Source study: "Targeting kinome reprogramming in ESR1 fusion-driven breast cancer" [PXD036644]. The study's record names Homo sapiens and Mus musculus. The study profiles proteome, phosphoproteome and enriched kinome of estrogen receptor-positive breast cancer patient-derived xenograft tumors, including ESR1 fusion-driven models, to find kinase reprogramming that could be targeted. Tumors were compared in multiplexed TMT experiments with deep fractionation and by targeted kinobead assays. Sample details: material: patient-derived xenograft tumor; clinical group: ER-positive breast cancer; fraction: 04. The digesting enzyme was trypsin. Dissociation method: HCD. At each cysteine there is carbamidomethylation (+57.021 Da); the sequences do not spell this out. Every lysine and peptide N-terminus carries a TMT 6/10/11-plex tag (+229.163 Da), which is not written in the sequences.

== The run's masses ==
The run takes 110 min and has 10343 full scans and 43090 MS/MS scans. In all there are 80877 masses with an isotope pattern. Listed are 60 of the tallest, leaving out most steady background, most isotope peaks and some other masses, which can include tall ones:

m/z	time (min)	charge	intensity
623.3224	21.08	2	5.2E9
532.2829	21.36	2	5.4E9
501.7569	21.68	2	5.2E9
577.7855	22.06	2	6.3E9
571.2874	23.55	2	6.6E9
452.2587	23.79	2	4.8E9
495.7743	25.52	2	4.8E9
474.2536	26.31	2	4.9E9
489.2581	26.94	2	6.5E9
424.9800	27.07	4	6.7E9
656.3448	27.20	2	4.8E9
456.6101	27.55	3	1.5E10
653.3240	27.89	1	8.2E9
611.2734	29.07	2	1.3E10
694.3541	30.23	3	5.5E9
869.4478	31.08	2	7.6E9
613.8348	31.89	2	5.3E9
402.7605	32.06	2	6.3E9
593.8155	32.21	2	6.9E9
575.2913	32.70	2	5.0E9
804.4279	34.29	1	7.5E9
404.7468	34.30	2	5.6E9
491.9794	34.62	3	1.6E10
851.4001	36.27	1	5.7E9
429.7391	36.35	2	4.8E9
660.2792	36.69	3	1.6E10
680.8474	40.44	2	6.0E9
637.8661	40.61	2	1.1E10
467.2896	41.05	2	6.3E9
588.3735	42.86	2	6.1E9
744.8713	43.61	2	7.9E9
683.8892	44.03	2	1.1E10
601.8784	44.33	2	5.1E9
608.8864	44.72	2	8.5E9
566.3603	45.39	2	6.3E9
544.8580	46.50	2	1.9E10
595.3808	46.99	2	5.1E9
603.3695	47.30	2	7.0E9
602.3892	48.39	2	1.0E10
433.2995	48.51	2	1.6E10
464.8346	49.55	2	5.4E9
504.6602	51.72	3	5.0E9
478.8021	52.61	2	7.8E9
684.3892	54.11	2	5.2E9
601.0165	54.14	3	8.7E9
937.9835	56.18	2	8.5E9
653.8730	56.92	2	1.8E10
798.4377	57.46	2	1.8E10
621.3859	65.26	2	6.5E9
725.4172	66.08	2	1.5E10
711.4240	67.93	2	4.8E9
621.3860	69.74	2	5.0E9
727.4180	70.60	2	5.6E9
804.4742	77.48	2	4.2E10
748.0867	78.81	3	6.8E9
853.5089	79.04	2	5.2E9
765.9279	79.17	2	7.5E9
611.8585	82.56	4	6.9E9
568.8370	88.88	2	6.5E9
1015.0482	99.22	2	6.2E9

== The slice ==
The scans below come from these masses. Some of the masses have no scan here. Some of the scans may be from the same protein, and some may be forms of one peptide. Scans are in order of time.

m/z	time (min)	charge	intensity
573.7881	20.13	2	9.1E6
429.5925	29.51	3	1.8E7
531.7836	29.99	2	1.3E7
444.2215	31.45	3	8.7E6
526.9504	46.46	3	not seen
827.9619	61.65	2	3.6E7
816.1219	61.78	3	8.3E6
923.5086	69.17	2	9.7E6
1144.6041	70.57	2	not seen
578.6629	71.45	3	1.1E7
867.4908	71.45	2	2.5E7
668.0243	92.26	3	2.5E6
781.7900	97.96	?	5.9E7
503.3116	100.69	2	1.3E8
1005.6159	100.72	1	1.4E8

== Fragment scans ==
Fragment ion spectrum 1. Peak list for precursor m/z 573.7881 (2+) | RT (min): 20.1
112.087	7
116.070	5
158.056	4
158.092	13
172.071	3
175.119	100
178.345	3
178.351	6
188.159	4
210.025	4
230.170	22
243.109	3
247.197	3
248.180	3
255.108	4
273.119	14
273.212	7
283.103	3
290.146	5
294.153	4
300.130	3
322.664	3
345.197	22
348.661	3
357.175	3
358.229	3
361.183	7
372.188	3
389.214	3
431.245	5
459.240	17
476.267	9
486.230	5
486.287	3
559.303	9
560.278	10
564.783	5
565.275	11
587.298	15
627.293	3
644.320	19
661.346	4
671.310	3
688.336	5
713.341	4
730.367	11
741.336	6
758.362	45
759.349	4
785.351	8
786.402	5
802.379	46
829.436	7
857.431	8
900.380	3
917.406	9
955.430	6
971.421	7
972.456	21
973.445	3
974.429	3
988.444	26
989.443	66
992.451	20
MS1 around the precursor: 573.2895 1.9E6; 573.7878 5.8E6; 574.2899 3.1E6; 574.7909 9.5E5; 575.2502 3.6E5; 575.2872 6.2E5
ID: DNQGNVDR
Reliability: 0.99
Fragment annotation:
mz,ion
112.087,imm. R-NH3
158.092,y(1)-NH3
172.071,int(GN)
175.119,y(1)
230.170,cleaved tag
243.109,int(NQ)
273.119,y(2)-NH3
290.146,y(2)
300.130,int(NQG)
345.197,b(1)
372.188,y(3)-NH3
389.214,y(3)
431.245,a(2)
459.240,b(2)
486.230,y(4)-NH3
559.303,a(3)
560.278,y(5)
564.783,p-H2O^2
565.275,p-NH3^2
587.298,b(3)
627.293,b(4)-NH3
644.320,b(4)
671.310,y(6)-NH3
688.336,y(6)
730.367,a(5)
741.336,b(5)-NH3
758.362,b(5)
785.351,y(7)-NH3
802.379,y(7)
829.436,a(6)
857.431,b(6)
955.430,b(7)-NH3
972.456,b(7)

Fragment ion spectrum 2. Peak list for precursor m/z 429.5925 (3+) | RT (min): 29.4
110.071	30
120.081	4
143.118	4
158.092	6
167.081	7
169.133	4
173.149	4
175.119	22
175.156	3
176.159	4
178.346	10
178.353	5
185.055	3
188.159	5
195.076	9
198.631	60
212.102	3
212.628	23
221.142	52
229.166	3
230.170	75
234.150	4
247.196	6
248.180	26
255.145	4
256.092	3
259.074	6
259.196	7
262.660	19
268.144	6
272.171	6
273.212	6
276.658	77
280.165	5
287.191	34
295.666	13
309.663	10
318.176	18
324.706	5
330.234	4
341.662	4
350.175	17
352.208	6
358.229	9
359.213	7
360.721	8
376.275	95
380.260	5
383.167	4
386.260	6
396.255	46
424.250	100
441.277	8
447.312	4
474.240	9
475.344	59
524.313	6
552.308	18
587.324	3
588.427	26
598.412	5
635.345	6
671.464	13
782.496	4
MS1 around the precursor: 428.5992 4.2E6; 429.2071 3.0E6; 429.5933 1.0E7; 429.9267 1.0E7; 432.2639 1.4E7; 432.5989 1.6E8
ID: GHQM(+15.99)LVK
Reliability: 0.95
Fragment annotation:
mz,ion
110.071,imm. H
212.628,b(2)^2
230.170,cleaved tag
259.196,a(1)
268.144,b(3)-NH3^2
276.658,b(3)^2
287.191,b(1)
341.662,b(4)-NH3^2
350.175,b(4)^2
376.275,y(1)
396.255,a(2)
424.250,b(2)
475.344,y(2)
524.313,a(3)
552.308,b(3)
588.427,y(3)
635.345,b(4)-CH4SO
671.464,y(4)-CH4SO

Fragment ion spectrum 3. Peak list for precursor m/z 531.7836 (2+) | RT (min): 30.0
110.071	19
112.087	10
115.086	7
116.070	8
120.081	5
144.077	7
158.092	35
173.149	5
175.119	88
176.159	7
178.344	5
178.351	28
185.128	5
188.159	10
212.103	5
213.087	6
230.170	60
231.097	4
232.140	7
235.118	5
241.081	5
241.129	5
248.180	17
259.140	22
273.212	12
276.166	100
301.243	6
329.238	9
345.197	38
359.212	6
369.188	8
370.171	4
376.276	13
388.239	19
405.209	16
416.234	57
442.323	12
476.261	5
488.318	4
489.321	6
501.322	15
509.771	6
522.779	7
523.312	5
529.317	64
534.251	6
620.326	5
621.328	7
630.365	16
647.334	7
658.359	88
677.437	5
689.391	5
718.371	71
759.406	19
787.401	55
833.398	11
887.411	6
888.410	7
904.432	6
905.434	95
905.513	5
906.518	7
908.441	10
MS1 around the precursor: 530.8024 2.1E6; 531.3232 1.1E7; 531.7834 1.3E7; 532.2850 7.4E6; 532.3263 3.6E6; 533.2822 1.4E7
ID: DALEETR
Reliability: 0.99
Fragment annotation:
mz,ion
112.087,imm. R-NH3
158.092,y(1)-NH3
175.119,y(1)
185.128,int(AL)
213.087,int(ET-H2O)
230.170,cleaved tag
231.097,int(ET)
259.140,y(2)-NH3
276.166,y(2)
345.197,b(1)
388.239,a(2)
405.209,y(3)
416.234,b(2)
501.322,a(3)
522.779,p-H2O^2
529.317,b(3)
534.251,y(4)
630.365,a(4)
647.334,y(5)
658.359,b(4)
718.371,y(6)
759.406,a(5)
787.401,b(5)

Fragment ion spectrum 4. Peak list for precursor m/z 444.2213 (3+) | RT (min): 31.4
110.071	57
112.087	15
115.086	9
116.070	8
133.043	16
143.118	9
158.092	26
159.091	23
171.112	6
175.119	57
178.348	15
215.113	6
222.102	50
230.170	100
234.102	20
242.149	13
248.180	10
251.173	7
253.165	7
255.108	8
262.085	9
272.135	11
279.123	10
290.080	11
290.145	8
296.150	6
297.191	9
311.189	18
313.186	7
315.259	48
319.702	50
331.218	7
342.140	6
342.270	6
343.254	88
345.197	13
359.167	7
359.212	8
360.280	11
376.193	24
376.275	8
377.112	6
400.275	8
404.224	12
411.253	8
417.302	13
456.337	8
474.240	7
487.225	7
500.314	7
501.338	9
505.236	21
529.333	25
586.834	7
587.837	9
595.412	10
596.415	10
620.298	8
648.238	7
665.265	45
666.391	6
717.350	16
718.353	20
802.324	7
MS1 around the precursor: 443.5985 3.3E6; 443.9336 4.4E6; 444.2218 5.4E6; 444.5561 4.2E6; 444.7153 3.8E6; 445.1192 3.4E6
ID: IWHCESNR
Reliability: 0.95
Fragment annotation:
mz,ion
110.071,imm. H
112.087,imm. R-NH3
133.043,imm. C(cam)
158.092,y(1)-NH3
159.091,imm. W
175.119,y(1)
230.170,cleaved tag
262.085,int(CE-CO)
272.135,y(2)-NH3
290.080,int(CE)
315.259,a(1)
343.254,b(1)
359.167,y(3)-NH3
376.193,y(3)
377.112,int(CES)
487.225,y(4)-H2O
501.338,a(2)
505.236,y(4)
529.333,b(2)
648.238,y(5)-NH3
665.265,y(5)
666.391,b(3)
802.324,y(6)

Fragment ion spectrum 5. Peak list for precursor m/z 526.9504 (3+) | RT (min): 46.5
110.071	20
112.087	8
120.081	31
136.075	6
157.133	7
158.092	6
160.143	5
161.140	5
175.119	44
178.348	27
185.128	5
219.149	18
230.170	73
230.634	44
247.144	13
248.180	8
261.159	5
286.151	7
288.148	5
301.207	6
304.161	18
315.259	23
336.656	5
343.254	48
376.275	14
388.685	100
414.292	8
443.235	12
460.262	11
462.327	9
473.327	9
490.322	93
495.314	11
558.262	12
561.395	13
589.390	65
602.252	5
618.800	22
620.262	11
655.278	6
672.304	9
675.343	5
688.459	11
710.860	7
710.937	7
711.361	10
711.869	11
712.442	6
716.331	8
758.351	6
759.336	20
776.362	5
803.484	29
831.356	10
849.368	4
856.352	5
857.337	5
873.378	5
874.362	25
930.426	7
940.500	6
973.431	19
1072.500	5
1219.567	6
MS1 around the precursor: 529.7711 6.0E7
ID: IFVVDSNDRER
Reliability: 0.99
Fragment annotation:
mz,ion
112.087,imm. R-NH3
120.081,imm. F
158.092,y(1)-NH3
175.119,y(1)
219.149,int(FV-CO)
230.170,cleaved tag
230.634,y(3)^2
247.144,int(FV)
286.151,y(2)-H2O
288.148,y(4)^2
304.161,y(2)
315.259,a(1)
336.656,y(5)-NH3^2
343.254,b(1)
388.685,y(6)^2
443.235,y(3)-NH3
460.262,y(3)
462.327,a(2)
490.322,b(2)
558.262,y(4)-NH3
561.395,a(3)
589.390,b(3)
618.800,y(10)^2
672.304,y(5)-NH3
688.459,b(4)
758.351,y(6)-H2O
759.336,y(6)-NH3
776.362,y(6)
803.484,b(5)
873.378,y(7)-H2O
874.362,y(7)-NH3
973.431,y(8)-NH3
1072.500,y(9)-NH3
1219.567,y(10)-NH3

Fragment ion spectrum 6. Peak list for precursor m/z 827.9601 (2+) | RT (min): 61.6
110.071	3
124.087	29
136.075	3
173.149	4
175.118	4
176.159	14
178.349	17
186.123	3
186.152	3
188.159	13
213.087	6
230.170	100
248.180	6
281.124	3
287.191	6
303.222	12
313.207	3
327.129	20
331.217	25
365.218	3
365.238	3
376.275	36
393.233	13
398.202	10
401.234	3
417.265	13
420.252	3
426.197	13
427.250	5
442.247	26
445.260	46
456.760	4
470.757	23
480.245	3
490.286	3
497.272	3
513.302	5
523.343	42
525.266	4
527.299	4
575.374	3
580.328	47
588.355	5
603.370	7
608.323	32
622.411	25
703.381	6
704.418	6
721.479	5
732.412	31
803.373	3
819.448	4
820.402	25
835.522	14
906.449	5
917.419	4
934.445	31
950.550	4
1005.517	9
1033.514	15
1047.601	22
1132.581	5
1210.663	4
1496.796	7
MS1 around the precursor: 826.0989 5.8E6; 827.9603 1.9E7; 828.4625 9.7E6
ID: TNYPDNVVFK
Reliability: 0.99
Fragment annotation:
mz,ion
136.075,imm. Y
213.087,int(PD)
230.170,cleaved tag
303.222,a(1)
327.129,int(PDN)
331.217,b(1)
376.275,y(1)
417.265,a(2)
426.197,int(PDNV)
427.250,b(2)-H2O
445.260,b(2)
523.343,y(2)
525.266,int(PDNVV)
580.328,a(3)
608.323,b(3)
622.411,y(3)
721.479,y(4)
803.373,b(5)-NH3
819.448,p-NH3^2
820.402,b(5)
835.522,y(5)
906.449,a(6)
917.419,b(6)-NH3
934.445,b(6)
950.550,y(6)
1005.517,a(7)
1033.514,b(7)
1047.601,y(7)
1132.581,b(8)
1210.663,y(8)

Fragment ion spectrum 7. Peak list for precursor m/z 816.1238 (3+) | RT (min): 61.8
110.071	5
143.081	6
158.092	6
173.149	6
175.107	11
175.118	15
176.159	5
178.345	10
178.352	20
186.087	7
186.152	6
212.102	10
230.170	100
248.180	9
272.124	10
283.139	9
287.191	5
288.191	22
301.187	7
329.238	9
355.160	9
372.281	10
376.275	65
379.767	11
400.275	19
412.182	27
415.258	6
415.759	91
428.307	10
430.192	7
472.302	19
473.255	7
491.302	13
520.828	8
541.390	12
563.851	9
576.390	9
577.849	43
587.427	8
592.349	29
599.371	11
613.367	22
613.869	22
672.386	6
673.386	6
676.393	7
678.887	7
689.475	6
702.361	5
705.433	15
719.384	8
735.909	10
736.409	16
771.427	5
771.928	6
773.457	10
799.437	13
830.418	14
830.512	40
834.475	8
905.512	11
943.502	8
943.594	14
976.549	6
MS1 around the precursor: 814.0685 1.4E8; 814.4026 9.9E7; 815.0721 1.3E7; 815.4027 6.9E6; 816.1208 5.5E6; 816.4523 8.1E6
ID: KQDLPNAMNAAEITDK
Reliability: 0.99
Fragment annotation:
mz,ion
143.081,int(AA)
158.092,int(NA-CO)
186.087,int(NA)
212.102,int(PN)
230.170,cleaved tag
272.124,int(AAE)
283.139,int(PNA)
376.275,y(1)
415.759,b(3)^2
472.302,b(4)^2
491.302,y(2)
520.828,b(5)^2
577.849,b(6)^2
587.427,b(1)
592.349,y(3)
613.367,b(7)^2
613.869,b(7)^2 iso1
678.887,b(8)^2
705.433,y(4)
735.909,b(9)^2
736.409,b(9)^2 iso1
771.427,b(10)^2
771.928,b(10)^2 iso1
830.512,b(3)
834.475,y(5)
905.512,y(6)
943.594,b(4)
976.549,y(7)

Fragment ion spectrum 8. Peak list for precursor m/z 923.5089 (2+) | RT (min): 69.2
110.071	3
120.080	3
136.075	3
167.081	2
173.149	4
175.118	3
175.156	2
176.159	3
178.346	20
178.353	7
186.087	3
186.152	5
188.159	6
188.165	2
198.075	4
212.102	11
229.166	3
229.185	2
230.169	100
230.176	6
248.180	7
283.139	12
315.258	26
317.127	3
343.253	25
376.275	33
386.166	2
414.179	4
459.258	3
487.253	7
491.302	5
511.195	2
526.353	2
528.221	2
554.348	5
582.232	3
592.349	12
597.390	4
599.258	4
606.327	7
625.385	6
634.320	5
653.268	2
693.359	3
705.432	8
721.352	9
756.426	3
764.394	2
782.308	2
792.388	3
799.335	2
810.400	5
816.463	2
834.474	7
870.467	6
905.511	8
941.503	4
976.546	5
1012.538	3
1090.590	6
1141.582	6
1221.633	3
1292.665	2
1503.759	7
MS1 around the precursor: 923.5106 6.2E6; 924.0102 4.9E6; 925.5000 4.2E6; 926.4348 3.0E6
Against scan 7, the neutral mass is about 600.35 Da lighter. Recurring here: scan 7's y(1), y(2), y(3), y(4), y(5), y(6) and y(7). Moved by the same mass: that scan's b(4) to 343.253 (b(1) here).
ID: LPNAMNAAEITDK
Reliability: 0.99
Fragment annotation:
mz,ion
230.169,cleaved tag
283.139,int(PNA)
315.258,a(1)
317.127,int(NAM)
343.253,b(1)
376.275,y(1)
386.166,int(NAAE)
414.179,int(PNAM)
491.302,y(2)
526.353,a(3)
528.221,int(PNAMN)
554.348,b(3)
592.349,y(3)
597.390,a(4)
599.258,int(PNAMNA)
625.385,b(4)
705.432,y(4)
756.426,b(5)
816.463,y(5)-H2O
834.474,y(5)
870.467,b(6)
905.511,y(6)
941.503,b(7)
976.546,y(7)
1012.538,b(8)
1090.590,y(8)
1141.582,b(9)
1221.633,y(9)
1292.665,y(10)
1503.759,y(12)

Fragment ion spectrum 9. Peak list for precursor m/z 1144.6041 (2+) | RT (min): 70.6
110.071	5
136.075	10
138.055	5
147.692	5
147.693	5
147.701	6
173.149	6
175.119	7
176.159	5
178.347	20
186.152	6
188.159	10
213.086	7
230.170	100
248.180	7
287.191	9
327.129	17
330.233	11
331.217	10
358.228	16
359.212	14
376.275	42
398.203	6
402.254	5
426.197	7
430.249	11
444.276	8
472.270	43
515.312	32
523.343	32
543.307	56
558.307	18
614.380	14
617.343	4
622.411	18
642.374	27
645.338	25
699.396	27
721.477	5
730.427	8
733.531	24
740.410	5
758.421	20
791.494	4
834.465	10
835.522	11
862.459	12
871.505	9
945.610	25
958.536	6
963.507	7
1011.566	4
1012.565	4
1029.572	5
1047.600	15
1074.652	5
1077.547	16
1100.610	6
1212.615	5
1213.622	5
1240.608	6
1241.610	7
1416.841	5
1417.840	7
ID: GANAVGYTNYPDNVVFK selected as M+1
Reliability: 0.90
Fragment annotation:
mz,ion
136.075,imm. Y
213.086,int(PD)
230.170,cleaved tag
287.191,b(1)
327.129,int(PDN)
330.233,a(2)
358.228,b(2)
376.275,y(1)
426.197,int(PDNV)
444.276,a(3)
472.270,b(3)
515.312,a(4)
523.343,y(2)
543.307,b(4)
614.380,a(5)
622.411,y(3)
642.374,b(5)
699.396,b(6)
721.477,y(4)
834.465,a(7)
835.522,y(5)
862.459,b(7)
963.507,b(8)
1047.600,y(7)
1077.547,b(9)
1212.615,a(10)
1213.622,a(10) iso1
1240.608,b(10)
1241.610,b(10) iso1

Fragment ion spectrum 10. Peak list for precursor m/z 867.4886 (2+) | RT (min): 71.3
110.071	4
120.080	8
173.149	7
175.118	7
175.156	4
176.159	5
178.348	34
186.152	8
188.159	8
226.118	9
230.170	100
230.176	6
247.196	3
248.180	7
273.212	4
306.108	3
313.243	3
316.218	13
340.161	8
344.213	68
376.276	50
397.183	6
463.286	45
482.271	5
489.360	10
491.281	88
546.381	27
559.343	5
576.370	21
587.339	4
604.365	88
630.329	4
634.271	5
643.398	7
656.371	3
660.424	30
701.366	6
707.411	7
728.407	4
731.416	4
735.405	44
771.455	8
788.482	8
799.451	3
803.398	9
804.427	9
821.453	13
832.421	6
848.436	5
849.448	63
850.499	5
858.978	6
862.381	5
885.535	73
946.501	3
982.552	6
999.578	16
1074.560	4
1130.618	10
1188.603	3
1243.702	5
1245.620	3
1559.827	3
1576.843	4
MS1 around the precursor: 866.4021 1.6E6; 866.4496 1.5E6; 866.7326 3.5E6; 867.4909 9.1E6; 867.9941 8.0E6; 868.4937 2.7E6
ID: NFLMNPQNGLK
Reliability: 0.99
Fragment annotation:
mz,ion
120.080,imm. F
226.118,int(PQ)
230.170,cleaved tag
316.218,a(1)
340.161,int(NPQ)
344.213,b(1)
376.276,y(1)
397.183,int(PQNG)
463.286,a(2)
489.360,y(2)
491.281,b(2)
546.381,y(3)
576.370,a(3)
587.339,b(3)-NH3
604.365,b(3)
643.398,y(4)-NH3
660.424,y(4)
707.411,a(4)
735.405,b(4)
771.455,y(5)-NH3
788.482,y(5)
821.453,a(5)
832.421,b(5)-NH3
849.448,b(5)
858.978,p-NH3^2
885.535,y(6)
946.501,b(6)
982.552,y(7)-NH3
999.578,y(7)
1074.560,b(7)
1130.618,y(8)
1188.603,b(8)
1243.702,y(9)
1245.620,b(9)

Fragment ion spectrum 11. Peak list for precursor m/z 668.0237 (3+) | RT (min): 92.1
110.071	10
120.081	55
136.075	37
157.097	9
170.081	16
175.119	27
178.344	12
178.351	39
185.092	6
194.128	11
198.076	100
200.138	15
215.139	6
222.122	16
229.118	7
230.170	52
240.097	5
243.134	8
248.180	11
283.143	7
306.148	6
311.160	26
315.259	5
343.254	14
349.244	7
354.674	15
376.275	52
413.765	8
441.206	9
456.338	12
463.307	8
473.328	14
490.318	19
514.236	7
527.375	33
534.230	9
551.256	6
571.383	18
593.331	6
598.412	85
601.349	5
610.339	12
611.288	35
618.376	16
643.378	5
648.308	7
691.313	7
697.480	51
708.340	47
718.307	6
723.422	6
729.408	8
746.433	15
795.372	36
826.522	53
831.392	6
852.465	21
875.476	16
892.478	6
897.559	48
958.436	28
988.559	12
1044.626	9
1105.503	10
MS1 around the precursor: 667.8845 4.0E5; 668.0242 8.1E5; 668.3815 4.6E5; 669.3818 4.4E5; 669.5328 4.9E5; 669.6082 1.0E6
ID: LLAAVEAFYSPPSHDR
Reliability: 0.99
Fragment annotation:
mz,ion
110.071,imm. H
120.081,imm. F
136.075,imm. Y
157.097,int(SP-CO)
175.119,y(1)
185.092,int(SP)
229.118,int(VE)
230.170,cleaved tag
306.148,y(5)^2
315.259,a(1)
343.254,b(1)
354.674,y(6)^2
456.338,b(2)
514.236,y(4)
527.375,b(3)
534.230,int(PPSHD)
598.412,b(4)
611.288,y(5)
691.313,y(6)-NH3
697.480,b(5)
708.340,y(6)
795.372,y(7)
826.522,b(6)
897.559,b(7)
958.436,y(8)
1044.626,b(8)
1105.503,y(9)

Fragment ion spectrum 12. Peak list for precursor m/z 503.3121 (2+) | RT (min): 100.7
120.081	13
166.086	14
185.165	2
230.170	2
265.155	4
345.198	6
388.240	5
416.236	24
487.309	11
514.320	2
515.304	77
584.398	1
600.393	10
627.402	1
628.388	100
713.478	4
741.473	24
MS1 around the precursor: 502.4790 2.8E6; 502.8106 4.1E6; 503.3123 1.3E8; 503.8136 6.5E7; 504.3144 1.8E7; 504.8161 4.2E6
ID: DAVLLVF
Reliability: 0.99
Fragment annotation:
mz,ion
120.081,imm. F
166.086,y(1)
230.170,cleaved tag
265.155,y(2)
345.198,b(1)
388.240,a(2)
416.236,b(2)
487.309,a(3)
515.304,b(3)
600.393,a(4)
628.388,b(4)
713.478,a(5)
741.473,b(5)

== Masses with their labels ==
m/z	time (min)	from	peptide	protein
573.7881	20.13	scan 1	DNQGNVDR	DOCK10
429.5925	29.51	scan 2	GHQM(+15.99)LVK	CHERP
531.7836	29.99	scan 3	DALEETR	DOCK10
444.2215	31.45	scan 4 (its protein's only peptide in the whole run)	IWHCESNR	KDM6A (rests on one peptide)
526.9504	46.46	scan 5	IFVVDSNDRER	ARF1 (or a close relative)
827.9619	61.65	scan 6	TNYPDNVVFK	PC
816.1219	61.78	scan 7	KQDLPNAMNAAEITDK	ARF1 (or a close relative)
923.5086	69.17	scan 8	LPNAMNAAEITDK	ARF1 (or a close relative)
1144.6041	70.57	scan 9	GANAVGYTNYPDNVVFK selected as M+1	PC
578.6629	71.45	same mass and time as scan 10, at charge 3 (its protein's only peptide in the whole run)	NFLMNPQNGLK	UBLCP1 (rests on one peptide)
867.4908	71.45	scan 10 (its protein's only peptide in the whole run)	NFLMNPQNGLK	UBLCP1 (rests on one peptide)
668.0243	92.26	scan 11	LLAAVEAFYSPPSHDR	CHERP
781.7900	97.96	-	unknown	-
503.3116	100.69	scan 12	DAVLLVF	ARF1 (or a close relative)
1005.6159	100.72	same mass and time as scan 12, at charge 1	DAVLLVF	ARF1 (or a close relative)

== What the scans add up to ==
- Scans 1 and 3: 2 peptides of Dedicator of cytokinesis protein 10 (DOCK10, Q96BY6, Homo sapiens). These scans cover residues 567-574 and 1044-1050 of its 2186 residues.
- Scans 2 and 11: 2 peptides of Calcium homeostasis endoplasmic reticulum protein (CHERP, Q8IWX8, Homo sapiens). These scans cover residues 686-701 and 845-851 of its 916 residues.
- Scans 5, 7, 8 and 12: 4 peptides of ADP-ribosylation factor 1 (ARF1, P84077, Homo sapiens). These scans cover residues 89-99, 118-124 and 127-142 of its 181 residues. Each could also come from a close relative.
- Scans 6 and 9: 2 peptides of Pyruvate carboxylase, mitochondrial (PC, P11498, Homo sapiens). These scans cover residues 645-661 of its 1178 residues.